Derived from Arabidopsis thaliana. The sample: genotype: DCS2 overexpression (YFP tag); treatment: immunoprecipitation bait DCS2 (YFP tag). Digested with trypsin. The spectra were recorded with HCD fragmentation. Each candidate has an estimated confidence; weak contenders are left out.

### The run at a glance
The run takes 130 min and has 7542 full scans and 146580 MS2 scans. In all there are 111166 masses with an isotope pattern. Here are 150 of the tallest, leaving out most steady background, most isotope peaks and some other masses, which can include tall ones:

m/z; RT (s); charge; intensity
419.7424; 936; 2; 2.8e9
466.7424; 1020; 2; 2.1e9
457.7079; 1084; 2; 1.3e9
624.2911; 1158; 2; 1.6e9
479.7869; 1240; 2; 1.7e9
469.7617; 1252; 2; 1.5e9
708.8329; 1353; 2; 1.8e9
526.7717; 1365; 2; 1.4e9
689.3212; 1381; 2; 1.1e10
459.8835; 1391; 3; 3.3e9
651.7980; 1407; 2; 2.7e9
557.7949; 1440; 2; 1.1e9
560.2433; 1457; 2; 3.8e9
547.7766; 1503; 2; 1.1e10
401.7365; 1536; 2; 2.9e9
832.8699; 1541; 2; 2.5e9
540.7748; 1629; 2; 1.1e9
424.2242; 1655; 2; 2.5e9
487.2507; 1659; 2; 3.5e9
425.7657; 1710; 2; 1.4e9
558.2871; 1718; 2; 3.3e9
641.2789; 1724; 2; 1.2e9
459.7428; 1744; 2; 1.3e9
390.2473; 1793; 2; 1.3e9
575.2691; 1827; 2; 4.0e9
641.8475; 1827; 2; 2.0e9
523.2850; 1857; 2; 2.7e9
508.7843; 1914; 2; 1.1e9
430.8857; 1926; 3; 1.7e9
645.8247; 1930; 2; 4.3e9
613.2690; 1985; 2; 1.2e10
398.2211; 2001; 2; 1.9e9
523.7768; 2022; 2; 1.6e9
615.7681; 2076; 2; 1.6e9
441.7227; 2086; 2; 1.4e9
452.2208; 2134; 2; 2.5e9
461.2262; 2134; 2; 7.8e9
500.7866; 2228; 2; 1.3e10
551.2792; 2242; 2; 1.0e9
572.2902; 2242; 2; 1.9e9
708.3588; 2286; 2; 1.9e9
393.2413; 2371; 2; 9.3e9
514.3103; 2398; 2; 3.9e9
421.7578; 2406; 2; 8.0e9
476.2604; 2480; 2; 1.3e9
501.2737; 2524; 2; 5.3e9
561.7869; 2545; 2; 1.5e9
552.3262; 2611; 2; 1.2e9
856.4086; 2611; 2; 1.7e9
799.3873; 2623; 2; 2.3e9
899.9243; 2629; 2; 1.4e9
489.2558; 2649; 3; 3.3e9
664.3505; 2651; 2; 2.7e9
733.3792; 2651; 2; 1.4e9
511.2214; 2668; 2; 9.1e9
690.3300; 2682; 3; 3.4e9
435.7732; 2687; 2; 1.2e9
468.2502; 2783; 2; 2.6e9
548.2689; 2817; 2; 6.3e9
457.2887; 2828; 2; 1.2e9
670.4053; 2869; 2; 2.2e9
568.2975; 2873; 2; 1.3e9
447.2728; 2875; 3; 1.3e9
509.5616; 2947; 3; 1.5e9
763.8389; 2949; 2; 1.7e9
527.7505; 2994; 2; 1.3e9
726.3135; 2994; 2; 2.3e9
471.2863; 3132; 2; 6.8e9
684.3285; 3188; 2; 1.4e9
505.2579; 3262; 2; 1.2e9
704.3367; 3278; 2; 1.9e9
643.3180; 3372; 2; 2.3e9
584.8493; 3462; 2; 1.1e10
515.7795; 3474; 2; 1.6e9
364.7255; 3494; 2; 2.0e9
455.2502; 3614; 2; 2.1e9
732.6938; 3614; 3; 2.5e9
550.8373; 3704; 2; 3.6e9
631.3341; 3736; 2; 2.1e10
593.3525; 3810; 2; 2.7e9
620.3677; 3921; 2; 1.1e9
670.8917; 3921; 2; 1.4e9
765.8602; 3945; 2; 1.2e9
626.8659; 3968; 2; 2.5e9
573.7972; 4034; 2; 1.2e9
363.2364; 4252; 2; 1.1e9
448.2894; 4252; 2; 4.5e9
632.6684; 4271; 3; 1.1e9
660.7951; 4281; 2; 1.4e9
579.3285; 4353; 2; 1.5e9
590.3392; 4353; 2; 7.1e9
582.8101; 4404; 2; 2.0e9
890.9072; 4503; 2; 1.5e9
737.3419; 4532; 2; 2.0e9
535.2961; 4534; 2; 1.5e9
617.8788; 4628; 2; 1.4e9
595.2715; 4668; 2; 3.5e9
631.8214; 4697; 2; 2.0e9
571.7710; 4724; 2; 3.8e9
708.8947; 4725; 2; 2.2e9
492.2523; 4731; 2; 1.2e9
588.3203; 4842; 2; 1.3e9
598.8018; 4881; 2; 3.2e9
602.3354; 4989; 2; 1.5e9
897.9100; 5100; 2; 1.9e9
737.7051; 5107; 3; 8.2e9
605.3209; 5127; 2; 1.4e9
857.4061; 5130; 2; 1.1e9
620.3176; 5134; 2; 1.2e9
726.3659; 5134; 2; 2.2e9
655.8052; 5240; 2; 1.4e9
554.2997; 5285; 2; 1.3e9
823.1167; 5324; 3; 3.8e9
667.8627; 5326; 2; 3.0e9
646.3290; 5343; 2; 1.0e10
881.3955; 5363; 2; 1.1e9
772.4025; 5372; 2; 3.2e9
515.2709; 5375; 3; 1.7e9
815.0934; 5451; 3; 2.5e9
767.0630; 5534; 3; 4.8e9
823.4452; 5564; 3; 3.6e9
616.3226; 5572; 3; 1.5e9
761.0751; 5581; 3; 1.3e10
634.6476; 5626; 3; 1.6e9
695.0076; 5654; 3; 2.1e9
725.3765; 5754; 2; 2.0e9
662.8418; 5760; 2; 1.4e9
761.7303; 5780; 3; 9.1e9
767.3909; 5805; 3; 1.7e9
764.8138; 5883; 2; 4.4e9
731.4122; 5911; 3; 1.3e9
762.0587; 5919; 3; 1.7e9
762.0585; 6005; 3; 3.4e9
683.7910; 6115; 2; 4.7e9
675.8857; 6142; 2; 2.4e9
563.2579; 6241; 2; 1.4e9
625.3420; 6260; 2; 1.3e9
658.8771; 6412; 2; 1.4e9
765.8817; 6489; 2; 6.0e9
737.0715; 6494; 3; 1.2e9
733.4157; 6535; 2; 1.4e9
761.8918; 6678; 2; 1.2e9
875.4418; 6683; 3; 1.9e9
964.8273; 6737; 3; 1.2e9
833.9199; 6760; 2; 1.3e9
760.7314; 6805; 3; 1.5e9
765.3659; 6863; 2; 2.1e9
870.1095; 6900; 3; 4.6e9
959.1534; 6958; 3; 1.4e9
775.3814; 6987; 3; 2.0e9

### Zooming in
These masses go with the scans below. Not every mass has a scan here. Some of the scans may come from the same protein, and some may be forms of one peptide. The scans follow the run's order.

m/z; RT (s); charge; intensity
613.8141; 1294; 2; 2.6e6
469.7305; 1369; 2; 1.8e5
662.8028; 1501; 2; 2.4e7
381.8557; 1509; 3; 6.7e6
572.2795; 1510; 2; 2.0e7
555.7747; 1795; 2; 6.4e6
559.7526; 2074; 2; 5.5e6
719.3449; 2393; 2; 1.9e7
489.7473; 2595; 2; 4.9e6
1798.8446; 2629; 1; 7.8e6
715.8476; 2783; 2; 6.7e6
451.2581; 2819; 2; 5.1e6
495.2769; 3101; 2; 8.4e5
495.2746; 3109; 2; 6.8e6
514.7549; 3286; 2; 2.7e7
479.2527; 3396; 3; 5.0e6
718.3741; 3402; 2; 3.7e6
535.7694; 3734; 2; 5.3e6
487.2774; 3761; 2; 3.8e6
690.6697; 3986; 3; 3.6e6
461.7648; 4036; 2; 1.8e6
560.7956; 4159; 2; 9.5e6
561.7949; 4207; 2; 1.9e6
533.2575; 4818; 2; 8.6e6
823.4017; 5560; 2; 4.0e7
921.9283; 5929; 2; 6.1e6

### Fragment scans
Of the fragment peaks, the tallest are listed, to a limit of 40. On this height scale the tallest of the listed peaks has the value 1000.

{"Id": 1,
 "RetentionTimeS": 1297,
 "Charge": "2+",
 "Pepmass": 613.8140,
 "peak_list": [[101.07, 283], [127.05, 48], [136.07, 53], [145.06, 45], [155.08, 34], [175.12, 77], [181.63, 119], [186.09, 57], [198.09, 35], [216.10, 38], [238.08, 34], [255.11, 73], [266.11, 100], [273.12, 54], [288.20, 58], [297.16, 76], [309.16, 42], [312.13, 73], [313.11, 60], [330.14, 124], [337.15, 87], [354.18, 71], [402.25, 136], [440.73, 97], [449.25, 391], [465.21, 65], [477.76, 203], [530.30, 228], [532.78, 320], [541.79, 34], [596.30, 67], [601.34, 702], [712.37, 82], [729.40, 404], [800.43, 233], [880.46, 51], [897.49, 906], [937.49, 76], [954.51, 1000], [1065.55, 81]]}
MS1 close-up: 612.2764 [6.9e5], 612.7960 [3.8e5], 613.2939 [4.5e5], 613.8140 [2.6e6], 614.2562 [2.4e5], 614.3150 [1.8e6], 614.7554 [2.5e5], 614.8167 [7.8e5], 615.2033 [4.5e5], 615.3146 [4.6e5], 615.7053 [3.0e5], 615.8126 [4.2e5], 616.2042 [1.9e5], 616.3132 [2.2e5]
Best hit: GSQGPAQAQNLR (prob. 0.99)
Source protein: Ketol-acid reductoisomerase, chloroplastic (At3g58610, Q05758)
Matched peaks: 101.07 imm(Q), 127.05 b2-18, 145.06 b2, 155.08 internal-GP, 175.12 y1, 186.09 internal-QG, 198.09 internal-SQ-18, 216.10 internal-SQ, 255.11 b3-18, 273.12 b3, 288.20 y2, 297.16 internal-PAQ, 312.13 b4-18, 313.11 b4-17, 330.14 b4, 354.18 internal-QGPA, 402.25 y3, 440.73 y8-17^2+, 449.25 y8^2+, 477.76 y9^2+, 530.30 y4, 541.79 y10^2+, 601.34 y5, 712.37 y6-17, 729.40 y6, 800.43 y7, 880.46 y8-17, 897.49 y8, 937.49 y9-17, 954.51 y9, 1065.55 y10-17

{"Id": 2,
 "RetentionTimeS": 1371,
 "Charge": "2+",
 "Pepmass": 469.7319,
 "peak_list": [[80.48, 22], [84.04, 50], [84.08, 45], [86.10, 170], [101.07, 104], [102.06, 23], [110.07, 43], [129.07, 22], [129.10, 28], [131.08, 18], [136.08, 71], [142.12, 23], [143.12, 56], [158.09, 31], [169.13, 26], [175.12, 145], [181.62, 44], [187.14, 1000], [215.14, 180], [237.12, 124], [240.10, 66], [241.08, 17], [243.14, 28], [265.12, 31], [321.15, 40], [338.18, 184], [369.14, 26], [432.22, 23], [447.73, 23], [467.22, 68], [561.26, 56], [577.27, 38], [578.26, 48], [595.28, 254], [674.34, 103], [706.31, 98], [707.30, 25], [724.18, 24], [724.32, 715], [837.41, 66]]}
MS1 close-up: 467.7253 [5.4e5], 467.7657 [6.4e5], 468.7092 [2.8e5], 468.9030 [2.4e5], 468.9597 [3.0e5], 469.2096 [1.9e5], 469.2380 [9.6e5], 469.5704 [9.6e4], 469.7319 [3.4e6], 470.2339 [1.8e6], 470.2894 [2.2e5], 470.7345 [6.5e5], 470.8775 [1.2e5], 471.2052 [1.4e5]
Best hit: TLEQEYR (prob. 0.99)
Source protein: Ketol-acid reductoisomerase, chloroplastic (At3g58610, Q05758)
Matched peaks: 84.04 imm(E-18), 86.10 imm(L/I), 101.07 imm(Q), 102.06 imm(E), 136.08 imm(Y), 158.09 y1-17, 175.12 y1, 187.14 a2, 215.14 b2, 243.14 internal-LE, 321.15 y2-17, 338.18 y2, 467.22 y3, 577.27 y4-18, 578.26 y4-17, 595.28 y4, 706.31 y5-18, 707.30 y5-17, 724.32 y5, 837.41 y6

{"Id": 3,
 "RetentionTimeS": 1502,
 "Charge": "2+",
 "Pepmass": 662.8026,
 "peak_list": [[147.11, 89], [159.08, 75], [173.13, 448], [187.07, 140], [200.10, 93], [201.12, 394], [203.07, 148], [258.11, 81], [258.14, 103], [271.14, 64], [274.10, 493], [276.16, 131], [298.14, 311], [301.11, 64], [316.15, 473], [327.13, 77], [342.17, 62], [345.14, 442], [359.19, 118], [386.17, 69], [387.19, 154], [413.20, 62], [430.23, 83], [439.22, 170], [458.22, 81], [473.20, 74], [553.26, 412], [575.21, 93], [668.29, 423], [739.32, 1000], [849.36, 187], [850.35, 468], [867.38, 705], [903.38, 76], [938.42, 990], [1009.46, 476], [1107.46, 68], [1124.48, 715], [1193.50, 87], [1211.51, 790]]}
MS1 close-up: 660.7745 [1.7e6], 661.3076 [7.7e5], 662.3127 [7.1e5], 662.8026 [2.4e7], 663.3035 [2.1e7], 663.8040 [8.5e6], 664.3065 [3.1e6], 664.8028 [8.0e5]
Best hit: ISDAAQADNYEK (prob. 0.99)
Source protein: Ketol-acid reductoisomerase, chloroplastic (At3g58610, Q05758)
Matched peaks: 147.11 y1, 159.08 internal-DA-28, 173.13 a2, 187.07 internal-DA, 200.10 internal-AQ, 201.12 b2, 203.07 internal-SD, 258.11 internal-DAA, 258.14 y2-18, 271.14 internal-AAQ, 274.10 internal-SDA, 276.16 y2, 298.14 b3-18, 301.11 internal-ADN, 316.15 b3, 345.14 internal-SDAA, 359.19 a4, 386.17 internal-DAAQ, 387.19 b4, 430.23 a5, 439.22 y3, 458.22 b5, 553.26 y4, 668.29 y5, 739.32 y6, 849.36 y7-18, 850.35 y7-17, 867.38 y7, 938.42 y8, 1009.46 y9, 1107.46 y10-17, 1124.48 y10, 1193.50 y11-18, 1211.51 y11

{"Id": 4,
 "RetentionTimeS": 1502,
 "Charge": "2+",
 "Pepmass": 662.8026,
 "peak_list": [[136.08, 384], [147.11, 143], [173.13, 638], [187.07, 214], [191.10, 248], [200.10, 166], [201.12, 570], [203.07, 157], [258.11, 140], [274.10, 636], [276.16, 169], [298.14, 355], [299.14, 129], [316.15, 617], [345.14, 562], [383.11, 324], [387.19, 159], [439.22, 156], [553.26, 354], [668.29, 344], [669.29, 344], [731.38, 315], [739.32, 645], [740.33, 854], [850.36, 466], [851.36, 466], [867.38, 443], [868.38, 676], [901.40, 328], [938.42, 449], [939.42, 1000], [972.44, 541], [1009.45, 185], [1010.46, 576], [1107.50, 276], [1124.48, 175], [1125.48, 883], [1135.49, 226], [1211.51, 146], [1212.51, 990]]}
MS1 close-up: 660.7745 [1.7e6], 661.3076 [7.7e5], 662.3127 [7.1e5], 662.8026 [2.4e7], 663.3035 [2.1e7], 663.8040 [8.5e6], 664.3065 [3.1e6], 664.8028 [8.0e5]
The same precursor as scan 3 and at about the same time. Shared peaks include that scan's y4, y5, y6, y7, y8, y9, y10 and y11.
Best hit: ISDAAQADNYEK (prob. 0.99)
Source protein: Ketol-acid reductoisomerase, chloroplastic (At3g58610, Q05758)
Matched peaks: 136.08 imm(Y), 147.11 y1, 173.13 a2, 187.07 internal-DA, 200.10 internal-AQ, 201.12 b2, 203.07 internal-SD, 258.11 internal-DAA, 274.10 internal-SDA, 276.16 y2, 298.14 b3-18, 316.15 b3, 345.14 internal-SDAA, 387.19 b4, 439.22 y3, 553.26 y4, 668.29 y5, 739.32 y6, 850.36 y7-17, 851.36 y7-17 13C, 867.38 y7, 868.38 b9-18, 938.42 y8, 1009.45 y9, 1124.48 y10, 1211.51 y11

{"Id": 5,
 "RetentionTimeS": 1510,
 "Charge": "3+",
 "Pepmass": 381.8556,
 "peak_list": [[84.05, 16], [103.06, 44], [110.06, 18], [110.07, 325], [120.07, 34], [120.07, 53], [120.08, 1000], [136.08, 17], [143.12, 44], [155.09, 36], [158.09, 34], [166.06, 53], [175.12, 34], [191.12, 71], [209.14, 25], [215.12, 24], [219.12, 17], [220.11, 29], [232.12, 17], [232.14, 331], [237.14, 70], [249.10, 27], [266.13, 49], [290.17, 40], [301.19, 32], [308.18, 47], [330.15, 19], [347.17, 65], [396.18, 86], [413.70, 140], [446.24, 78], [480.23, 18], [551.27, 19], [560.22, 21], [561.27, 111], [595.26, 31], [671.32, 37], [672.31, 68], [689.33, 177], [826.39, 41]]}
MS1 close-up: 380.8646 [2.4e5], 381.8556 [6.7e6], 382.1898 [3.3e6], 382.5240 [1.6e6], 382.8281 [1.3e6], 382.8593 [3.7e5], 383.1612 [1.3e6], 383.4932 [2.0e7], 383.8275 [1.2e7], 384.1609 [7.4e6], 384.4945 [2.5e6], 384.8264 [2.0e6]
Best hit: FAVHQDVDGR (prob. 0.99)
Source protein: Ketol-acid reductoisomerase, chloroplastic (At3g58610, Q05758)
Matched peaks: 84.05 imm(Q-17), 110.07 imm(H), 120.08 imm(F), 158.09 y1-17, 175.12 y1, 191.12 a2, 209.14 internal-VH-28, 215.12 y2-17, 219.12 b2, 232.14 y2, 237.14 internal-VH, 266.13 internal-HQ, 308.18 internal-AVH, 330.15 y3-17, 347.17 y3, 413.70 y7^2+, 446.24 y4, 480.23 internal-VHQD, 561.27 y5, 671.32 y6-18, 672.31 y6-17, 689.33 y6, 826.39 y7

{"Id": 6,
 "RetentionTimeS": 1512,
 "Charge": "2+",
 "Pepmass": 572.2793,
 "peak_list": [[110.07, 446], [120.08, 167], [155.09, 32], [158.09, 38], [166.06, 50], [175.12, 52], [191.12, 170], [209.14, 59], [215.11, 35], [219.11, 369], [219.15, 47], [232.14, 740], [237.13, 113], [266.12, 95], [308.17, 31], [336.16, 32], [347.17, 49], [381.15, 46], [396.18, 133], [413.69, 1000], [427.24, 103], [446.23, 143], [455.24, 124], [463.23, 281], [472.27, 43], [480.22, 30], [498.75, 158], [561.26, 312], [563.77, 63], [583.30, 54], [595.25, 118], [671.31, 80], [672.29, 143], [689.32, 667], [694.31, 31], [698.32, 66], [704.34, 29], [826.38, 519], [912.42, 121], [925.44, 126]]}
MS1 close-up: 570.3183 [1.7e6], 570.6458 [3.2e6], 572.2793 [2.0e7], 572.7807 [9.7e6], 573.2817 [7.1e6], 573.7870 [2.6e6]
The same neutral mass as scan 5, in a different charge state and at about the same time. Recurring here: that scan's y1, y2, y3, y4, y5, y6, y7 and y7^2+.
Best hit: FAVHQDVDGR (prob. 0.99)
Source protein: Ketol-acid reductoisomerase, chloroplastic (At3g58610, Q05758)
Matched peaks: 110.07 imm(H), 120.08 imm(F), 158.09 y1-17, 175.12 y1, 191.12 a2, 209.14 internal-VH-28, 215.11 y2-17, 219.11 b2, 232.14 y2, 237.13 internal-VH, 266.12 internal-HQ, 308.17 internal-AVH, 347.17 y3, 381.15 internal-HQD, 413.69 y7^2+, 427.24 a4, 446.23 y4, 455.24 b4, 463.23 y8^2+, 480.22 internal-VHQD, 498.75 y9^2+, 561.26 y5, 563.77 p-17^2+, 583.30 b5, 671.31 y6-18, 672.29 y6-17, 689.32 y6, 698.32 b6, 826.38 y7, 912.42 b8, 925.44 y8

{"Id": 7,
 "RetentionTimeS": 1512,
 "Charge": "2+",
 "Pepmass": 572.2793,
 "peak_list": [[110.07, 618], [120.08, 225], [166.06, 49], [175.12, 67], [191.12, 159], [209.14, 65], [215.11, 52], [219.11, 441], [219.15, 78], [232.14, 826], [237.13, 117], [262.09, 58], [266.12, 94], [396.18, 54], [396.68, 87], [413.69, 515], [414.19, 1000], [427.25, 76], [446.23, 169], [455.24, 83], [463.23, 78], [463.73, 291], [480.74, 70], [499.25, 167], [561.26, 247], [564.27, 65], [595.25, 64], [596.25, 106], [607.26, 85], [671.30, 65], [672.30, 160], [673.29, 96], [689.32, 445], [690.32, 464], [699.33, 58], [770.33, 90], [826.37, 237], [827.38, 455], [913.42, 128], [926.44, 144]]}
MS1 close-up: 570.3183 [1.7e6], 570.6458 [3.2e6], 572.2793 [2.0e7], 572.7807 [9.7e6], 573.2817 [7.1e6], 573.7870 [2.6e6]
The same precursor as scan 6 and at about the same time. Shared peaks include scan 6's y1, y2, y4, y5, y6, y7, y7^2+ and y8^2+.
Best hit: FAVHQDVDGR (prob. 0.99)
Source protein: Ketol-acid reductoisomerase, chloroplastic (At3g58610, Q05758)
Matched peaks: 110.07 imm(H), 120.08 imm(F), 175.12 y1, 191.12 a2, 209.14 internal-VH-28, 215.11 y2-17, 219.11 b2, 232.14 y2, 237.13 internal-VH, 266.12 internal-HQ, 413.69 y7^2+, 427.25 a4, 446.23 y4, 455.24 b4, 463.23 y8^2+, 561.26 y5, 671.30 y6-18, 672.30 y6-17, 689.32 y6, 826.37 y7

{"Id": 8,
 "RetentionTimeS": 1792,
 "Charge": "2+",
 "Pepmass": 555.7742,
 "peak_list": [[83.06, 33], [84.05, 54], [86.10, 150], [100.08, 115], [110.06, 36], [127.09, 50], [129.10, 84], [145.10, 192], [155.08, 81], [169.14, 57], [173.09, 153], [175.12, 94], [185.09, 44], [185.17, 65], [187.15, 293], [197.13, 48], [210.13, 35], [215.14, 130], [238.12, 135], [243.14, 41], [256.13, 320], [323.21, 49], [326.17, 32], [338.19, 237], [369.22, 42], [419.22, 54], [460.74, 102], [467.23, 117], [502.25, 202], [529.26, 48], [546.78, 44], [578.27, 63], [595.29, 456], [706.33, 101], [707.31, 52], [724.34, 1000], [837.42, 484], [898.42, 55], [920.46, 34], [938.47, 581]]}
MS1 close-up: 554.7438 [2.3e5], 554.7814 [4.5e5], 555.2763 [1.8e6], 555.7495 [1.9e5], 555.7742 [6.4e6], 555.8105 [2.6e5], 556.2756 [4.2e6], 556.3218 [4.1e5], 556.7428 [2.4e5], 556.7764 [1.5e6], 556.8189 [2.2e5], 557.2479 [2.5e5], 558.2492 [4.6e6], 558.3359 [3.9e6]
Relative to scan 2, the neutral mass is about 172.08 Da heavier. Shared peaks include that scan's y1, y2, y3, y4, y5 and y6.
Best hit: ATTLEQEYR (prob. 0.99)
Source protein: Ketol-acid reductoisomerase, chloroplastic (At3g58610, Q05758)
Matched peaks: 84.05 imm(E-18), 86.10 imm(L/I), 145.10 a2, 155.08 b2-18, 173.09 b2, 175.12 y1, 187.15 internal-TL-28, 197.13 internal-TL-18, 215.14 internal-TL, 243.14 internal-LE, 256.13 b3-18, 338.19 y2, 369.22 b4-18, 419.22 y6^2+, 460.74 y7-18^2+, 467.23 y3, 546.78 p-18^2+, 578.27 y4-17, 595.29 y4, 706.33 y5-18, 707.31 y5-17, 724.34 y5, 837.42 y6, 920.46 y7-18, 938.47 y7

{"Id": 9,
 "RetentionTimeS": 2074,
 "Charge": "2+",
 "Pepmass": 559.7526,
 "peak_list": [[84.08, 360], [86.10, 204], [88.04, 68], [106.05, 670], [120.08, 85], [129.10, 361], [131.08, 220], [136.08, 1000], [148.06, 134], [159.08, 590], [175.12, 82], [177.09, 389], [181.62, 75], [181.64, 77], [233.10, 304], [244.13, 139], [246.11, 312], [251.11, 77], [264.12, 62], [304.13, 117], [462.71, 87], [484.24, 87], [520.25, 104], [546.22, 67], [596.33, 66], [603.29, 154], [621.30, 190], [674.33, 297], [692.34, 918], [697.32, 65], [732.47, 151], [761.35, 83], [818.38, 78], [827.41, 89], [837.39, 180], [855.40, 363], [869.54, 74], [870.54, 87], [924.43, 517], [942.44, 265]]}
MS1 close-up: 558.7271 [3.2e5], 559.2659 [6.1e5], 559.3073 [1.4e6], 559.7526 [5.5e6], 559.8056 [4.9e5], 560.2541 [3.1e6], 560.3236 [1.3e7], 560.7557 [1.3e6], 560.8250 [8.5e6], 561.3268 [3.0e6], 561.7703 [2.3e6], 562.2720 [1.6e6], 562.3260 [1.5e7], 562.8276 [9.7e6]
Best hit: KDFETAYSAS (prob. 0.99)
Source protein: Ketol-acid reductoisomerase, chloroplastic (At3g58610, Q05758)
Matched peaks: 84.08 imm(K-17), 88.04 y1-18, 106.05 y1, 120.08 imm(F), 136.08 imm(Y), 159.08 y2-18, 177.09 y2, 233.10 internal-YS-18, 244.13 b2, 246.11 y3-18, 251.11 internal-YS, 264.12 y3, 462.71 b8-18^2+, 520.25 b4, 603.29 b5-18, 621.30 b5, 674.33 b6-18, 692.34 b6, 827.41 a7, 837.39 b7-18, 855.40 b7, 924.43 b8-18, 942.44 b8

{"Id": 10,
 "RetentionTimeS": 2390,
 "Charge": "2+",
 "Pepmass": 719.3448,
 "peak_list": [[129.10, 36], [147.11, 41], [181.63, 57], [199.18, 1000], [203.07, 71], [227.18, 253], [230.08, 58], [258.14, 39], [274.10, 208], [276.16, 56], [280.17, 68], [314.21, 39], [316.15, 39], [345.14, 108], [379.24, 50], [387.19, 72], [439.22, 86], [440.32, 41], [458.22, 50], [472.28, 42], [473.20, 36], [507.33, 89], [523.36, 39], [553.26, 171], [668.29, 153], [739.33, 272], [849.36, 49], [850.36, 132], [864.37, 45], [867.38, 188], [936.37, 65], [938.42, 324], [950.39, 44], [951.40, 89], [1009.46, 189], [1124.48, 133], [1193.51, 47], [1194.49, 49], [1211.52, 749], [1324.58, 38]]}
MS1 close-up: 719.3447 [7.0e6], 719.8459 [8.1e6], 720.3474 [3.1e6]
Relative to scan 3, the neutral mass is about 113.08 Da heavier. Recurring here: that scan's y4, y5, y6, y7, y8, y9, y10 and y11. Moved by the same mass: scan 3's b2 to 314.21 (b3 here).
Best hit: LISDAAQADNYEK (prob. 0.99)
Source protein: Ketol-acid reductoisomerase, chloroplastic (At3g58610, Q05758)
Matched peaks: 129.10 y1-18, 147.11 y1, 199.18 a2, 203.07 internal-SD, 227.18 b2, 230.08 internal-DN, 258.14 y2-18, 274.10 internal-SDA, 276.16 y2, 314.21 b3, 316.15 internal-ISD, 345.14 internal-SDAA, 387.19 internal-ISDA, 439.22 y3, 553.26 y4, 668.29 y5, 739.33 y6, 850.36 y7-17, 867.38 y7, 938.42 y8, 1009.46 y9, 1124.48 y10, 1193.51 y11-18, 1194.49 y11-17, 1211.52 y11

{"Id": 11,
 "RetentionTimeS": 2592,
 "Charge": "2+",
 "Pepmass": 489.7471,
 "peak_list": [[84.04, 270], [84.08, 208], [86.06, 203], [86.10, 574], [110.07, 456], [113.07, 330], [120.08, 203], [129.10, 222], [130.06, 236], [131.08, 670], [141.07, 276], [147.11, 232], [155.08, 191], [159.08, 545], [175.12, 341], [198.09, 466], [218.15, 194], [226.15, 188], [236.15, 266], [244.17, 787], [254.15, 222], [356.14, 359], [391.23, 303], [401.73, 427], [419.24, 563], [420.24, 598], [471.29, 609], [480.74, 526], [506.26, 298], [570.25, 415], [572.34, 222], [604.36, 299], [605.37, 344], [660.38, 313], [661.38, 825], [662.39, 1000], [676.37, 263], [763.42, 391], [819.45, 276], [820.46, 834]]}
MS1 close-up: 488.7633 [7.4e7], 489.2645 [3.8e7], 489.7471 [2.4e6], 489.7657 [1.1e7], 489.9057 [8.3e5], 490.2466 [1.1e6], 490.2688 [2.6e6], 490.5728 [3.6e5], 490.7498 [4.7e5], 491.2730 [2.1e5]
Best hit: QSSGLDFPK (prob. 0.99)
Source protein: Ketol-acid reductoisomerase, chloroplastic (At3g58610, Q05758)
Matched peaks: 84.04 imm(Q-17), 84.08 imm(K-17), 86.10 imm(L/I), 120.08 imm(F), 129.10 y1-18, 147.11 y1, 198.09 b2-18, 226.15 y2-18, 244.17 y2, 391.23 y3, 480.74 p-18^2+, 506.26 y4, 570.25 b6-18, 676.37 y6

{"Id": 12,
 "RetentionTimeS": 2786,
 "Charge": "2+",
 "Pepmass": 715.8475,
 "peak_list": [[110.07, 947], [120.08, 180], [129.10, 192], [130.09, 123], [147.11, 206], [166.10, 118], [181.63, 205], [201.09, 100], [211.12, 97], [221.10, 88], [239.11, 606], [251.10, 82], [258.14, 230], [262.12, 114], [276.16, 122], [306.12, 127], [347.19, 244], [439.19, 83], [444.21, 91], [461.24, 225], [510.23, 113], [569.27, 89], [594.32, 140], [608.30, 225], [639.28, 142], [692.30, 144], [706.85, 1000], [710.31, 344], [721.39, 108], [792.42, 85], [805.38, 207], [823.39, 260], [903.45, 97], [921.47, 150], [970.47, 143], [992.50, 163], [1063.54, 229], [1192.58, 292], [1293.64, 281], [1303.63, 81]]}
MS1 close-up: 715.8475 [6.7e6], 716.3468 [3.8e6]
Best hit: HTEAAEALFNAEK (prob. 0.99)
Source protein: Alpha-glucan phosphorylase 1 (PHS1, Q9LIB2)
Matched peaks: 110.07 imm(H), 120.08 imm(F), 129.10 y1-18, 130.09 y1-17, 147.11 y1, 201.09 internal-EA, 211.12 a2, 221.10 b2-18, 239.11 b2, 258.14 y2-18, 262.12 internal-FN, 276.16 y2, 347.19 y3, 439.19 b4, 444.21 y4-17, 461.24 y4, 510.23 b5, 569.27 b11-18^2+, 608.30 y5, 639.28 b6, 692.30 b7-18, 706.85 p-18^2+, 710.31 b7, 721.39 y6, 792.42 y7, 805.38 b8-18, 823.39 b8, 903.45 y8-18, 921.47 y8, 970.47 b9, 992.50 y9, 1063.54 y10, 1192.58 y11, 1293.64 y12

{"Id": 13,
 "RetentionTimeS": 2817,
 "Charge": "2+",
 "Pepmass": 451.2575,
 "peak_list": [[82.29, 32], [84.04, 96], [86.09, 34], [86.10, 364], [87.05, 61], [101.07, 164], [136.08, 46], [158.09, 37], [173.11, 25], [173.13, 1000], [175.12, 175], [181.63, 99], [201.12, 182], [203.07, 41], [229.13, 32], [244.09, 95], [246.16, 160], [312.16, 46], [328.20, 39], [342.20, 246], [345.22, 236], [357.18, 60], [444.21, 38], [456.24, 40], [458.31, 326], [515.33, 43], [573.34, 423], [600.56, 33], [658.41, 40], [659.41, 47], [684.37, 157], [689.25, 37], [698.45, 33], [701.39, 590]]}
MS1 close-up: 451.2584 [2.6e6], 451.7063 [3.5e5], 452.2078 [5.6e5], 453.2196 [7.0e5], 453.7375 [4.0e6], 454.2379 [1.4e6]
Best hit: SLQDIVAR (prob. 0.99)
Source protein: Alpha-glucan phosphorylase 1 (PHS1, Q9LIB2)
Matched peaks: 84.04 imm(Q-17), 86.10 imm(L/I), 101.07 imm(Q), 158.09 y1-17, 173.13 a2, 175.12 y1, 201.12 b2, 229.13 y2-17, 244.09 internal-QD, 246.16 y2, 312.16 b3-17, 328.20 y3-17, 342.20 y6-18^2+, 345.22 y3, 357.18 internal-LQD, 444.21 b4, 456.24 internal-QDIV, 458.31 y4, 573.34 y5, 684.37 y6-17, 701.39 y6

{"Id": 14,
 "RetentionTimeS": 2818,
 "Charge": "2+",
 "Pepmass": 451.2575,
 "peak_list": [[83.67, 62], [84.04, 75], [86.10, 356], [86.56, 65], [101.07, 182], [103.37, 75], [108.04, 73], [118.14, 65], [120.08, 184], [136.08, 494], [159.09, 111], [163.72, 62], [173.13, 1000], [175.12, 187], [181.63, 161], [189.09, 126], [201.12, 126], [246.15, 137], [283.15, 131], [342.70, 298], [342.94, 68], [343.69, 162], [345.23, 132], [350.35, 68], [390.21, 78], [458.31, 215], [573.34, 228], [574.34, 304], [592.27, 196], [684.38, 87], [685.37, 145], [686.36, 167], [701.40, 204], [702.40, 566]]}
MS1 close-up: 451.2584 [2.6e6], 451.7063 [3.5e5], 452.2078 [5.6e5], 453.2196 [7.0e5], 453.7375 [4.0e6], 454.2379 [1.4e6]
Same precursor as scan 13 and at about the same time. Recurring here: scan 13's b2, y1, y2, y3, y4, y5 and y6.
Best hit: SLQDIVAR (prob. 0.99)
Source protein: Alpha-glucan phosphorylase 1 (PHS1, Q9LIB2)
Matched peaks: 84.04 imm(Q-17), 86.10 imm(L/I), 101.07 imm(Q), 173.13 a2, 175.12 y1, 201.12 b2, 246.15 y2, 345.23 y3, 458.31 y4, 573.34 y5, 701.40 y6

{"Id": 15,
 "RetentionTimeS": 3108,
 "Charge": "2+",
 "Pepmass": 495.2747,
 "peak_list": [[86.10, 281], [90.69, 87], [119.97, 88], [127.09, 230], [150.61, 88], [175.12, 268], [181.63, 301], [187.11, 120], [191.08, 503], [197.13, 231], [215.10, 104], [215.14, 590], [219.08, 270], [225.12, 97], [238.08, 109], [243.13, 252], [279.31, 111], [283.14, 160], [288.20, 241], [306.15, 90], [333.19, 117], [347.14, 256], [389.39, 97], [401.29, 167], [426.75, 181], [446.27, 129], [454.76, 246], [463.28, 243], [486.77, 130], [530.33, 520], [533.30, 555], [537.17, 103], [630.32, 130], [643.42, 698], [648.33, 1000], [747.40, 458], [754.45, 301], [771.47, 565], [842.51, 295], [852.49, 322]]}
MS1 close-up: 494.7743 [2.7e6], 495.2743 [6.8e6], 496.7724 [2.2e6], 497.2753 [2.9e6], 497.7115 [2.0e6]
Best hit: M[Oxidation]AQIEILR (prob. 0.99)
Source protein: Ketol-acid reductoisomerase, chloroplastic (At3g58610, Q05758)
Matched peaks: 86.10 imm(L/I), 175.12 y1, 191.08 a2, 215.14 internal-IE-28, 219.08 b2, 225.12 internal-IE-18, 243.13 internal-IE, 283.14 b3-64, 288.20 y2, 347.14 b3, 401.29 y3, 463.28 p-64^2+, 486.77 p-17^2+, 530.33 y4, 643.42 y5, 754.45 y6-17, 771.47 y6, 842.51 y7

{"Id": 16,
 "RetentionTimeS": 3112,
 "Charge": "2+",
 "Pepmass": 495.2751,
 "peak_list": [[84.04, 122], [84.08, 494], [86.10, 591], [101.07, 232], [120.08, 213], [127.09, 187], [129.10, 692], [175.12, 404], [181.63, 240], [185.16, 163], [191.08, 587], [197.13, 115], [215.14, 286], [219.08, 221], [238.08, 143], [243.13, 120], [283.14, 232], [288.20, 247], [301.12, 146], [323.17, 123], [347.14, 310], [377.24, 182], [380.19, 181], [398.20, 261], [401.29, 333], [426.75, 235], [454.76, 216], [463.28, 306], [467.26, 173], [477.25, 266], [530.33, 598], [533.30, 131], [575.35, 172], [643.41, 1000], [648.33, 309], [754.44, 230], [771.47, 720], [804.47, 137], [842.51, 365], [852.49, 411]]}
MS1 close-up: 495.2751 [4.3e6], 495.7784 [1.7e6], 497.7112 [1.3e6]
The same precursor as scan 15 and at about the same time. Recurring here: scan 15's b3, y1, y2, y3, y4, y5, y6 and y7.
Best hit: M[Oxidation]AQIEILR (prob. 0.99)
Source protein: Ketol-acid reductoisomerase, chloroplastic (At3g58610, Q05758)
Matched peaks: 84.04 imm(E-18), 86.10 imm(L/I), 101.07 imm(Q), 175.12 y1, 191.08 a2, 215.14 internal-IE-28, 219.08 b2, 243.13 internal-IE, 283.14 b3-64, 288.20 y2, 347.14 b3, 377.24 y6-18^2+, 401.29 y3, 463.28 p-64^2+, 530.33 y4, 643.41 y5, 754.44 y6-17, 771.47 y6, 842.51 y7

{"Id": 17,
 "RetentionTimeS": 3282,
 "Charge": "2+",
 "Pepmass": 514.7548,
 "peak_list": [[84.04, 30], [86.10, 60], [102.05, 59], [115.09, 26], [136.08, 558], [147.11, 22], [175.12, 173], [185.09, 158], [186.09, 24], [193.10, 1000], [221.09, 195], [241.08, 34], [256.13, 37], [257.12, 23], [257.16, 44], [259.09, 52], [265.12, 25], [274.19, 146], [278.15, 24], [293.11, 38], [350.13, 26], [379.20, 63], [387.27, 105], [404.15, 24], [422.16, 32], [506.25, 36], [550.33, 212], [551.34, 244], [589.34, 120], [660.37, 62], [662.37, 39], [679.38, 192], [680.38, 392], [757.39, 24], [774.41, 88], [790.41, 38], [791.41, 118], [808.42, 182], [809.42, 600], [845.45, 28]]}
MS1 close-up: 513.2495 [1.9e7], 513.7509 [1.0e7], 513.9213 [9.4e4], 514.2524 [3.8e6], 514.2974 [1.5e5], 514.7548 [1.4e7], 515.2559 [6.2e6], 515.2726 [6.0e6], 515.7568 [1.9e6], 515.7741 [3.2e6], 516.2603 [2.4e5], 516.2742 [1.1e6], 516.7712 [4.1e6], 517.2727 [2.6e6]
Best hit: GYEEYIVR (prob. 0.99)
Source protein: Ketol-acid reductoisomerase, chloroplastic (At3g58610, Q05758)
Matched peaks: 84.04 imm(E-18), 86.10 imm(L/I), 102.05 imm(E), 136.08 imm(Y), 175.12 y1, 193.10 a2, 221.09 b2, 241.08 internal-EE-18, 257.16 y2-17, 259.09 internal-EE, 265.12 internal-YE-28, 274.19 y2, 293.11 internal-YE, 350.13 b3, 387.27 y3, 404.15 internal-YEE-18, 422.16 internal-YEE, 550.33 y4, 679.38 y5, 790.41 y6-18, 808.42 y6

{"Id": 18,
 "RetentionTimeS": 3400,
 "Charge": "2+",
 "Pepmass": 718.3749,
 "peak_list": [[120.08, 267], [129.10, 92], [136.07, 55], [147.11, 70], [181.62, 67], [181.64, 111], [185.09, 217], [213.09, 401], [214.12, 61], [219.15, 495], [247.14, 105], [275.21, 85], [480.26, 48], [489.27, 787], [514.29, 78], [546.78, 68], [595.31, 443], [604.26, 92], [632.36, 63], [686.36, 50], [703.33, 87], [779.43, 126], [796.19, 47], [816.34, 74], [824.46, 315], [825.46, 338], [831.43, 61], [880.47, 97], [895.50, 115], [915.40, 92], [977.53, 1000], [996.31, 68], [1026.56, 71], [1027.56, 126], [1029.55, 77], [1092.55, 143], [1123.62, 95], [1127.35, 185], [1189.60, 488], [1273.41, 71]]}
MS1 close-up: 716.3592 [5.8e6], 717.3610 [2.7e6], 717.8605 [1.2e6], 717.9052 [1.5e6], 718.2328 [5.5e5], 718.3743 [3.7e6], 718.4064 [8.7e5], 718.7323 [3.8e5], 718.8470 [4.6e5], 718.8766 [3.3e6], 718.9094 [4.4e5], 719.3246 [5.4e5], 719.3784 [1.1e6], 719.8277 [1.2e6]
Best hit: FVPDPTFEEVKK (prob. 0.99)
Source protein: Alpha-glucan phosphorylase 1 (PHS1, Q9LIB2)
Matched peaks: 120.08 imm(F), 129.10 y1-18, 147.11 y1, 185.09 internal-PD-28, 213.09 internal-PD, 219.15 a2, 247.14 b2, 275.21 y2, 480.26 y8-18^2+, 489.27 y8^2+, 546.78 y9^2+, 595.31 y10^2+, 604.26 internal-PTFEE, 632.36 y5, 703.33 internal-PTFEEV, 779.43 y6, 880.47 y7, 977.53 y8, 1092.55 y9, 1189.60 y10

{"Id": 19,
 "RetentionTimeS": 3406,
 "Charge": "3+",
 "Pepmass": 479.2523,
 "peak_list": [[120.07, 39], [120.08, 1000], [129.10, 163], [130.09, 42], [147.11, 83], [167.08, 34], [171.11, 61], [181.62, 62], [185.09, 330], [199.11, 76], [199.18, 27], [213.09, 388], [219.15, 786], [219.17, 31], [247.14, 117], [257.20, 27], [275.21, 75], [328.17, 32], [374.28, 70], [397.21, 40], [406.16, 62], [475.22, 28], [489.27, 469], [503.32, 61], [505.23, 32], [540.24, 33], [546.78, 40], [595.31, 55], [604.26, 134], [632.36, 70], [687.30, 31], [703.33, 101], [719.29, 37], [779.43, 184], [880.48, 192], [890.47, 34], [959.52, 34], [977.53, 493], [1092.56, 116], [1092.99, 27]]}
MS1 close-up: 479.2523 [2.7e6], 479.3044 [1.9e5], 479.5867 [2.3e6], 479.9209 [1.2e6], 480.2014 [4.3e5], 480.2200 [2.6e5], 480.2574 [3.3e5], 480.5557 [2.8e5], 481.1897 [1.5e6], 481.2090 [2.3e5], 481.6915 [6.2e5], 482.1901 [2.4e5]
Same neutral mass as scan 18, in a different charge state and at about the same time. Recurring here: scan 18's y2, y5, y6, y7, y8, y8^2+, y9 and y10^2+.
Best hit: FVPDPTFEEVKK (prob. 0.99)
Source protein: Alpha-glucan phosphorylase 1 (PHS1, Q9LIB2)
Matched peaks: 120.08 imm(F), 129.10 y1-18, 130.09 y1-17, 147.11 y1, 171.11 internal-PT-28, 185.09 internal-PD-28, 199.11 internal-PT, 213.09 internal-PD, 219.15 a2, 247.14 b2, 257.20 y2-18, 275.21 y2, 374.28 y3, 397.21 y10^3+, 406.16 internal-FEE, 475.22 internal-PTFE, 489.27 y8^2+, 503.32 y4, 505.23 internal-FEEV, 595.31 y10^2+, 604.26 internal-PTFEE, 632.36 y5, 687.30 internal-PDPTFE, 703.33 internal-PTFEEV, 779.43 y6, 880.48 y7, 959.52 y8-18, 977.53 y8, 1092.56 y9

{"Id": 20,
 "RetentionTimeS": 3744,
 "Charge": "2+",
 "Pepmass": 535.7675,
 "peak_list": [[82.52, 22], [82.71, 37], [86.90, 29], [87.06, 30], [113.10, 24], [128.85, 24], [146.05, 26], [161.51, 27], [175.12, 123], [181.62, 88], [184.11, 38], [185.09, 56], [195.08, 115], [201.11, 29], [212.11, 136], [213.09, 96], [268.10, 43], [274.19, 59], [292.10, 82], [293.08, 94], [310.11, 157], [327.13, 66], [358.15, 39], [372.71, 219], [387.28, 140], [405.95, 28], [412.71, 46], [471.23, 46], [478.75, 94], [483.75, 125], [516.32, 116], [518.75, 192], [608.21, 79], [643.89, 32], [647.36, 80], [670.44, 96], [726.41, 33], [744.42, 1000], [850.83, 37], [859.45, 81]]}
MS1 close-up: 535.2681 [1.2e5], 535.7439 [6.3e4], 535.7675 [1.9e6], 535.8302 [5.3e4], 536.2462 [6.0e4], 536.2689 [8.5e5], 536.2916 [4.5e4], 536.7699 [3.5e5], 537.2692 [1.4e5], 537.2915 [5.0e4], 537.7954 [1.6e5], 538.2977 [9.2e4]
Best hit: NPDPMELVR (prob. 0.99)
Source protein: Argininosuccinate lyase, chloroplastic (At5g10920, Q9LEU8)
Matched peaks: 87.06 a1, 175.12 y1, 184.11 a2, 185.09 internal-PD-28, 195.08 b2-17, 212.11 b2, 213.09 internal-PD, 274.19 y2, 310.11 b3-17, 327.13 b3, 358.15 internal-PME, 372.71 y6^2+, 387.28 y3, 478.75 y8^2+, 516.32 y4, 647.36 y5, 726.41 y6-18, 744.42 y6, 859.45 y7

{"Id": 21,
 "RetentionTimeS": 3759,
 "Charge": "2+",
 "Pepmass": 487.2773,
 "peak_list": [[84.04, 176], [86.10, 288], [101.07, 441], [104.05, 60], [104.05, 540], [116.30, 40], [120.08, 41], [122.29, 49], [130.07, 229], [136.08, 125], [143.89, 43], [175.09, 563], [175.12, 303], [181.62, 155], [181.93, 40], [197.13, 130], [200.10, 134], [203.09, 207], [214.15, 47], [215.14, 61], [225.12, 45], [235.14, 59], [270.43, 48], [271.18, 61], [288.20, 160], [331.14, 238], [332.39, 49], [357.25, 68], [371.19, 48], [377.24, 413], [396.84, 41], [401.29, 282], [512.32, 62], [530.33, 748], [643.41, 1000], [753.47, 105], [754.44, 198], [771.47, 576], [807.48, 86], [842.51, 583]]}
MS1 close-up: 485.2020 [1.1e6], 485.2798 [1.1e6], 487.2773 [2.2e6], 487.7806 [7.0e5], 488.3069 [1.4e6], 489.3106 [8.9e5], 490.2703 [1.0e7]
Relative to scan 15, the neutral mass is about 15.99 Da lighter. Recurring here: scan 15's y1, y2, y3, y4, y5, y6 and y7. Moved by the same mass: that scan's b2 to 203.09, b3 to 331.14.
Best hit: MAQIEILR (prob. 0.99)
Source protein: Ketol-acid reductoisomerase, chloroplastic (At3g58610, Q05758)
Matched peaks: 84.04 imm(E-18), 86.10 imm(L/I), 101.07 imm(Q), 104.05 imm(M), 175.09 a2, 175.12 y1, 200.10 internal-AQ, 203.09 b2, 271.18 y2-17, 288.20 y2, 331.14 b3, 371.19 internal-QIE, 377.24 y6-18^2+, 401.29 y3, 512.32 y4-18, 530.33 y4, 643.41 y5, 753.47 y6-18, 754.44 y6-17, 771.47 y6, 842.51 y7

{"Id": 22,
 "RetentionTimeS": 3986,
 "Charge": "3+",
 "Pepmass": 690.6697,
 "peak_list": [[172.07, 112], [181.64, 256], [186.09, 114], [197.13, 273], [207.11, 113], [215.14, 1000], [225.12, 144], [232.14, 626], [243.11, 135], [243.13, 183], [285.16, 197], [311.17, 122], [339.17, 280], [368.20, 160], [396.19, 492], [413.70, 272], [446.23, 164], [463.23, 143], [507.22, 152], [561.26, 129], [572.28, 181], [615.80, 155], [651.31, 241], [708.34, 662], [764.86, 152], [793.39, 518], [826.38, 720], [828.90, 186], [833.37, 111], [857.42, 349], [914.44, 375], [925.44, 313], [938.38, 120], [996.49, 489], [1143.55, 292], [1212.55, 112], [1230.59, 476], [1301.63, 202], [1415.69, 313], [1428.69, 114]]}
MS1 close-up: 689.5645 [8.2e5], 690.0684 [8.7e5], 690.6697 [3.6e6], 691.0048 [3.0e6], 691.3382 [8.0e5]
Relative to scan 5, this peptide measures about 926.44 Da heavier. Shared peaks include that scan's y2, y4, y5, y7 and y7^2+.
Best hit: EINGAGINASFAVHQDVDGR (prob. 0.99)
Source protein: Ketol-acid reductoisomerase, chloroplastic (At3g58610, Q05758)
Matched peaks: 172.07 internal-NG, 186.09 internal-NA, 215.14 a2, 225.12 b2-18, 232.14 y2, 243.11 internal-NGA, 243.13 b2, 285.16 internal-ING, 339.17 b3-18, 396.19 b4-18, 413.70 y7^2+, 446.23 y4, 463.23 y8^2+, 561.26 y5, 572.28 y10^2+, 615.80 y11^2+, 651.31 y12^2+, 708.34 y13^2+, 793.39 y15^2+, 826.38 y7, 828.90 y16^2+, 857.42 y17^2+, 914.44 y18^2+, 925.44 y8, 996.49 y9, 1143.55 y10, 1230.59 y11, 1301.63 y12, 1415.69 y13

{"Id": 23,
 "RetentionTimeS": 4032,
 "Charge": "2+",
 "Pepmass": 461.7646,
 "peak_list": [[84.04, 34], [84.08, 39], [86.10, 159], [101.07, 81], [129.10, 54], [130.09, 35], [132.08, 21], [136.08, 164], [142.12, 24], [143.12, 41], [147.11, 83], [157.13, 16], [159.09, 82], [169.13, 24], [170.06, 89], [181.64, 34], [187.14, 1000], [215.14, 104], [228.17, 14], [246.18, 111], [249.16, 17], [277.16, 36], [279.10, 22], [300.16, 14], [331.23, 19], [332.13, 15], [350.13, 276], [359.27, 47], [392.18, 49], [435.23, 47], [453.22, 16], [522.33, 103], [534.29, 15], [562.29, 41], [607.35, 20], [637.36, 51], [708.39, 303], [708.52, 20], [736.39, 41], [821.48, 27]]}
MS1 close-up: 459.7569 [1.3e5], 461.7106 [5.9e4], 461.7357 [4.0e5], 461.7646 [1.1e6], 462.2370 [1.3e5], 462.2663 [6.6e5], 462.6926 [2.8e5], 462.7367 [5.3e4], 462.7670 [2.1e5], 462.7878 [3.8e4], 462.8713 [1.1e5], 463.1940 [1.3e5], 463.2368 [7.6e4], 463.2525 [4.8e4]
Best hit: TLADYLVK (prob. 0.99)
Source protein: Argininosuccinate lyase, chloroplastic (At5g10920, Q9LEU8)
Matched peaks: 84.08 imm(K-17), 86.10 imm(L/I), 129.10 y1-18, 130.09 y1-17, 136.08 imm(Y), 147.11 y1, 187.14 a2, 215.14 b2, 228.17 y2-18, 246.18 y2, 249.16 internal-YL-28, 277.16 internal-YL, 279.10 internal-DY, 300.16 internal-LAD, 350.13 internal-ADY, 359.27 y3, 392.18 internal-DYL, 522.33 y4, 637.36 y5, 708.39 y6, 821.48 y7

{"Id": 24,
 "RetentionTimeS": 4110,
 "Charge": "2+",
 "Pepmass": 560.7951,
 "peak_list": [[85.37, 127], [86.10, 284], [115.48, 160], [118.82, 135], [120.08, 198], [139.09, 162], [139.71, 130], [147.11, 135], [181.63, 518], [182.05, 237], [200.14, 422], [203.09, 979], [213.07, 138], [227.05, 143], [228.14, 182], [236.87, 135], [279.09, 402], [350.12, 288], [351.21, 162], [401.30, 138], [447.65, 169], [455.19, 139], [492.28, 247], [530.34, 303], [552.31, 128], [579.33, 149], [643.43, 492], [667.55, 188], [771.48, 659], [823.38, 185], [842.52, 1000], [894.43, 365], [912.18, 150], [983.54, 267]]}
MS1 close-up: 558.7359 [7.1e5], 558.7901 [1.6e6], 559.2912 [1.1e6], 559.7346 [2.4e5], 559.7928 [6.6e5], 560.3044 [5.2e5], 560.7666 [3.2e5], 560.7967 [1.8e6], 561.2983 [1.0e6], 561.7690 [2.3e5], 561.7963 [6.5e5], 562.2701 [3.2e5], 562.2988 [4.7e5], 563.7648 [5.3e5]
Relative to scan 16, this peptide measures about 131.04 Da heavier. Recurring here: scan 16's y3, y4, y5, y6 and y7. Moved by the same mass: scan 16's b2 to 350.12 (b3 here).
Best hit: MM[Oxidation]AQIEILR (prob. 0.55) / M[Oxidation]MAQIEILR (prob. 0.45)
Source protein: Ketol-acid reductoisomerase, chloroplastic (At3g58610, Q05758)
Matched peaks (top candidate): 86.10 imm(L/I), 279.09 b2, 350.12 b3, 401.30 y3, 530.34 y4, 643.43 y5, 771.48 y6, 842.52 y7

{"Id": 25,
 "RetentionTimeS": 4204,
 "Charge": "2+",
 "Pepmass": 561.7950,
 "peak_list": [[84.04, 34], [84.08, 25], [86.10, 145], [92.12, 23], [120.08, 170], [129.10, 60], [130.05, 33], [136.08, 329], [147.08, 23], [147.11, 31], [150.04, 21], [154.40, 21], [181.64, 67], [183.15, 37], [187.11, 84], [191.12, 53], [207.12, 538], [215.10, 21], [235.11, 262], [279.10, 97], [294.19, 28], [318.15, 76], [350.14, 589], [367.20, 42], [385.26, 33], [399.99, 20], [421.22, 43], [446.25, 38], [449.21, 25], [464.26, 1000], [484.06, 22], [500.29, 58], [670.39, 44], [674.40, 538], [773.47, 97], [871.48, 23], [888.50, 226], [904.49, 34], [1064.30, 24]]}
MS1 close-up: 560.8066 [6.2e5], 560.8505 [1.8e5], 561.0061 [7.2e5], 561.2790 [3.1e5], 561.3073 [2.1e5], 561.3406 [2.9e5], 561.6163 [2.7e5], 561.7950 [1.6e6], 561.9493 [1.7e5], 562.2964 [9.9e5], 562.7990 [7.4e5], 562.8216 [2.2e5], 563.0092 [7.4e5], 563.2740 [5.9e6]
Best hit: AYDVPIPGYK (prob. 0.99)
Source protein: Alpha-glucan phosphorylase 1 (PHS1, Q9LIB2)
Matched peaks: 84.08 imm(K-17), 86.10 imm(L/I), 129.10 y1-18, 136.08 imm(Y), 147.11 y1, 187.11 internal-DV-28, 207.12 a2, 215.10 internal-DV, 235.11 b2, 279.10 internal-YD, 318.15 internal-PGY, 350.14 b3, 367.20 y3, 421.22 a4, 446.25 y4-18, 449.21 b4, 464.26 y4, 674.40 y6, 773.47 y7, 888.50 y8

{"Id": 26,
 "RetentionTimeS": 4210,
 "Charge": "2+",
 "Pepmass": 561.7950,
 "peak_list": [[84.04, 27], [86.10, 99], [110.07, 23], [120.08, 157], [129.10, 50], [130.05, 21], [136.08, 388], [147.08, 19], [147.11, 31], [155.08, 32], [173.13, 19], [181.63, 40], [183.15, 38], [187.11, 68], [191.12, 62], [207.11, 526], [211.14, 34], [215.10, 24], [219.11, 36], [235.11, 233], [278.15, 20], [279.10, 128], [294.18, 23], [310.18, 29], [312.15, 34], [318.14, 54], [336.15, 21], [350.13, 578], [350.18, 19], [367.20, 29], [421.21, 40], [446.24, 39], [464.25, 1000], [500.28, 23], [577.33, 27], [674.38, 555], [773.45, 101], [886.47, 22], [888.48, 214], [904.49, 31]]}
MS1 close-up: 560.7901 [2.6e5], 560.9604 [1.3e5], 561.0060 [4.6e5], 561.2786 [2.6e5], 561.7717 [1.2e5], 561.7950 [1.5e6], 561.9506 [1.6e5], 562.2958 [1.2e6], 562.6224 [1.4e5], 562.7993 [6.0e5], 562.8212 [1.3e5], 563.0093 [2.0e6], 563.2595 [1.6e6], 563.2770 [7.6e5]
The same precursor as scan 25 and at about the same time. Shared peaks include scan 25's b2, b3, y1, y3, y4, y6 and y7.
Best hit: AYDVPIPGYK (prob. 0.99)
Source protein: Alpha-glucan phosphorylase 1 (PHS1, Q9LIB2)
Matched peaks: 86.10 imm(L/I), 129.10 y1-18, 136.08 imm(Y), 147.11 y1, 155.08 internal-PG, 183.15 internal-PI-28, 187.11 internal-DV-28, 207.11 a2, 211.14 internal-PI, 215.10 internal-DV, 235.11 b2, 279.10 internal-YD, 310.18 y2, 312.15 internal-DVP, 318.14 internal-PGY, 350.13 b3, 367.20 y3, 446.24 y4-18, 464.25 y4, 577.33 y5, 674.38 y6, 773.45 y7, 888.48 y8

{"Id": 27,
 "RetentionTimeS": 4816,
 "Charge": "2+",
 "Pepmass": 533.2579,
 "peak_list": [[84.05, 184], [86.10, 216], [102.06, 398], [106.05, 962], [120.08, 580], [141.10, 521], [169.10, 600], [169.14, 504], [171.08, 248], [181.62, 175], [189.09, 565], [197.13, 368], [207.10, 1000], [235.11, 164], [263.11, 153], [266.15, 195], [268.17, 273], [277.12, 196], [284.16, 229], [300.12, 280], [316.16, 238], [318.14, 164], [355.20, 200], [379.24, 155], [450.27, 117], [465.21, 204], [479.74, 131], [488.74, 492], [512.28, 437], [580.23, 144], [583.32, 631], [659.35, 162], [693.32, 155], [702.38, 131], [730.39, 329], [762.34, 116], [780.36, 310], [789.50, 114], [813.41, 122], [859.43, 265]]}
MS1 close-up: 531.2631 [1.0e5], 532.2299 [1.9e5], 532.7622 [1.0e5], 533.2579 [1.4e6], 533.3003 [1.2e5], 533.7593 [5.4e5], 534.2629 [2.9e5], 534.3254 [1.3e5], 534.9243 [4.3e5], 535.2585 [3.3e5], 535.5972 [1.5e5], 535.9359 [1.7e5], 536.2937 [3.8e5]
Best hit: APVSLDFETS (prob. 0.99)
Source protein: Ketol-acid reductoisomerase, chloroplastic (At3g58610, Q05758)
Matched peaks: 84.05 imm(E-18), 86.10 imm(L/I), 102.06 imm(E), 106.05 y1, 120.08 imm(F), 141.10 a2, 169.10 b2, 169.14 internal-PV-28, 189.09 y2-18, 197.13 internal-PV, 207.10 y2, 235.11 internal-DF-28, 263.11 internal-DF, 266.15 internal-PVS-18, 268.17 b3, 277.12 internal-FE, 284.16 internal-PVS, 316.16 internal-SLD, 318.14 y3-18, 355.20 b4, 450.27 b5-18, 465.21 y4-18, 512.28 internal-PVSLD, 580.23 y5-18, 583.32 b6, 659.35 internal-PVSLDF, 693.32 y6-18, 730.39 b7, 780.36 y7-18, 859.43 b8

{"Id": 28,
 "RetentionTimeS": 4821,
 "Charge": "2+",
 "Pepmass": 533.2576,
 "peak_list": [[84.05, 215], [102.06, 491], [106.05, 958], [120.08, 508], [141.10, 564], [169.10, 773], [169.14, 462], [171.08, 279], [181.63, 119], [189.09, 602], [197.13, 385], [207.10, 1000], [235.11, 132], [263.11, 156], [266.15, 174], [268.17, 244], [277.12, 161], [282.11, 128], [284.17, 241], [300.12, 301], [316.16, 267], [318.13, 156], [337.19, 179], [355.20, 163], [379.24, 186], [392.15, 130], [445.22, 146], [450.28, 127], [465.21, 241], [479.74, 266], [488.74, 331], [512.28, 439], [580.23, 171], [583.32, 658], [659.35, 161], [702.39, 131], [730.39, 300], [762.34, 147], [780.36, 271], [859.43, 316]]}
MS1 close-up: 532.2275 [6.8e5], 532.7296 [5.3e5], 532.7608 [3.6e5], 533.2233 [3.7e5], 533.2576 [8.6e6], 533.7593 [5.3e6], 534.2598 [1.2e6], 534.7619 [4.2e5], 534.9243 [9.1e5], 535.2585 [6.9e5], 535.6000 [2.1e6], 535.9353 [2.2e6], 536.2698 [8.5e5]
The same precursor as scan 27 and at about the same time. Shared peaks include scan 27's b2, b3, b4, b6, b7, b8, y1 and y2.
Best hit: APVSLDFETS (prob. 0.99)
Source protein: Ketol-acid reductoisomerase, chloroplastic (At3g58610, Q05758)
Matched peaks: 84.05 imm(E-18), 102.06 imm(E), 106.05 y1, 120.08 imm(F), 141.10 a2, 169.10 b2, 169.14 internal-PV-28, 189.09 y2-18, 197.13 internal-PV, 207.10 y2, 235.11 internal-DF-28, 263.11 internal-DF, 266.15 internal-PVS-18, 268.17 b3, 277.12 internal-FE, 284.17 internal-PVS, 316.16 internal-SLD, 318.13 y3-18, 337.19 b4-18, 355.20 b4, 392.15 internal-DFE, 450.28 b5-18, 465.21 y4-18, 512.28 internal-PVSLD, 580.23 y5-18, 583.32 b6, 659.35 internal-PVSLDF, 702.39 a7, 730.39 b7, 780.36 y7-18, 859.43 b8

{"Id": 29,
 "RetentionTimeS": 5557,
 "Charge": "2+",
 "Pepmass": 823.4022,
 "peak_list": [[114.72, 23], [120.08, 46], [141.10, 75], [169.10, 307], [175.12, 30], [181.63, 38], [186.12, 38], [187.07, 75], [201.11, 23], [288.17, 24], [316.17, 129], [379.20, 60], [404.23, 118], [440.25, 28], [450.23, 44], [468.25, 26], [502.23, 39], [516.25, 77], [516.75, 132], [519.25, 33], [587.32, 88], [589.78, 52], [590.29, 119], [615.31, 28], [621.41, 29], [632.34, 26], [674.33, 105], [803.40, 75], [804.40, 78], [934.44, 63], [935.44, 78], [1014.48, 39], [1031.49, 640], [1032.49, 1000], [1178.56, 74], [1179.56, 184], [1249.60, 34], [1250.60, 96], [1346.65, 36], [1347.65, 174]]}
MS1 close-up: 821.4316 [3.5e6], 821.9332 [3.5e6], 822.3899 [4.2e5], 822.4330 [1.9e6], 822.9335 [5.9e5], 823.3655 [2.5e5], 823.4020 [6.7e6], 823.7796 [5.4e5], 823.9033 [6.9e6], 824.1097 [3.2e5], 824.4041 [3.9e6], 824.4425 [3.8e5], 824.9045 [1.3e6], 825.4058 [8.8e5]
Best hit: EGLPAFPMGNIDQTR (prob. 0.99)
Source protein: Ketol-acid reductoisomerase, chloroplastic (At3g58610, Q05758)
Matched peaks: 120.08 imm(F), 175.12 y1, 187.07 b2, 316.17 internal-PAF, 379.20 b4-18, 404.23 y3, 440.25 a5, 450.23 b5-18, 468.25 b5, 502.23 y4-17, 516.25 y9^2+, 519.25 y4, 587.32 a6, 589.78 y10^2+, 615.31 b6, 632.34 y5, 803.40 y7, 804.40 y7 13C, 934.44 y8, 1014.48 b10, 1031.49 y9, 1178.56 y10, 1249.60 y11, 1346.65 y12

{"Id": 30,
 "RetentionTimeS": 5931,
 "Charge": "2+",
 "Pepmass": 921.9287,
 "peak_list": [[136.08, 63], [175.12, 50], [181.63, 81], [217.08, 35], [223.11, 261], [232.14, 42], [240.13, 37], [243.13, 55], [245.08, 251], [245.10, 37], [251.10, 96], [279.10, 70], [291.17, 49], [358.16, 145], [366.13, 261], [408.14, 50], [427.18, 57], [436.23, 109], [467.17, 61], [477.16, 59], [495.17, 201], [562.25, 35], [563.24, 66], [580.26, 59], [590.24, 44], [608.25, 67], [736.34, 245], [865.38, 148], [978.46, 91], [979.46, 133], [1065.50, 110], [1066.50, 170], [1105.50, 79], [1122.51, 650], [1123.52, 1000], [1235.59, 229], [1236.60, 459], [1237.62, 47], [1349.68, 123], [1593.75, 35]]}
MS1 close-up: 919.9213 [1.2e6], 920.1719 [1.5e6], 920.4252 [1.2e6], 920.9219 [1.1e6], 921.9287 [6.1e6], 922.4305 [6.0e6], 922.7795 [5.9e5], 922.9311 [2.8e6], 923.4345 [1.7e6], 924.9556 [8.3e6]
Best hit: SYDELIGSLEGNEGFGR (prob. 0.99)
Source protein: Alpha-glucan phosphorylase 1 (PHS1, Q9LIB2)
Matched peaks: 136.08 imm(Y), 175.12 y1, 217.08 internal-DE-28, 223.11 a2, 232.14 y2, 243.13 internal-EL, 245.08 internal-DE, 251.10 b2, 279.10 internal-YD, 358.16 internal-DEL, 366.13 b3, 408.14 internal-YDE, 436.23 y4, 467.17 a4, 477.16 b4-18, 495.17 b4, 580.26 a5, 590.24 b5-18, 608.25 b5, 736.34 y7, 865.38 y8, 1065.50 y10, 1105.50 y11-17, 1122.51 y11, 1235.59 y12

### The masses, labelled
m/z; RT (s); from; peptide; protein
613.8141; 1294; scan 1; GSQGPAQAQNLR; At3g58610
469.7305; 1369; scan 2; TLEQEYR; At3g58610
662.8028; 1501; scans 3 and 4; ISDAAQADNYEK; At3g58610
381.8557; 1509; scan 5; FAVHQDVDGR; At3g58610
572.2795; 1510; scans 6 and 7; FAVHQDVDGR; At3g58610
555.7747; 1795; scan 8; ATTLEQEYR; At3g58610
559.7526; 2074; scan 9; KDFETAYSAS; At3g58610
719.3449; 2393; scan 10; LISDAAQADNYEK; At3g58610
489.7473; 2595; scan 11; QSSGLDFPK; At3g58610
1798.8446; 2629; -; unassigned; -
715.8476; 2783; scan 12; HTEAAEALFNAEK; PHS1
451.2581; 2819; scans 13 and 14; SLQDIVAR; PHS1
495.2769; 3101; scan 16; M[Oxidation]AQIEILR; At3g58610
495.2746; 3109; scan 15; M[Oxidation]AQIEILR; At3g58610
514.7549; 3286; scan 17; GYEEYIVR; At3g58610
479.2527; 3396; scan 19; FVPDPTFEEVKK; PHS1
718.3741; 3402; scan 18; FVPDPTFEEVKK; PHS1
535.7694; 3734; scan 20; NPDPMELVR; At5g10920
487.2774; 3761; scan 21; MAQIEILR; At3g58610
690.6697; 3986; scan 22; EINGAGINASFAVHQDVDGR; At3g58610
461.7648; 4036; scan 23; TLADYLVK; At5g10920
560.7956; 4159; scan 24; MM[Oxidation]AQIEILR (site uncertain); At3g58610
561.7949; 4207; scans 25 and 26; AYDVPIPGYK; PHS1
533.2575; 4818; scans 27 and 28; APVSLDFETS; At3g58610
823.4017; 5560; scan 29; EGLPAFPMGNIDQTR; At3g58610
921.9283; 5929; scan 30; SYDELIGSLEGNEGFGR; PHS1

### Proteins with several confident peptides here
- Scans 1, 2, 3, 4, 5, 6, 7, 8, 9, 10, 11, 15, 16, 17, 21, 22, 24, 27, 28 and 29: 14 peptides of Ketol-acid reductoisomerase, chloroplastic (At3g58610, Q05758). These scans cover residues 76-85, 96-103, 128-139, 193-205, 228-236, 261-280, 299-307, 376-385, 420-434 and 466-474 of its 591 residues.
- Scans 12, 13, 14, 18, 19, 25, 26 and 30: 5 peptides of Alpha-glucan phosphorylase 1 (PHS1, Q9LIB2). These scans cover residues 295-304, 333-345, 374-381, 858-869 and 880-896 of its 962 residues.
- Scans 20 and 23: 2 peptides of Argininosuccinate lyase, chloroplastic (At5g10920, Q9LEU8). These scans cover residues 341-349 and 425-432 of its 517 residues.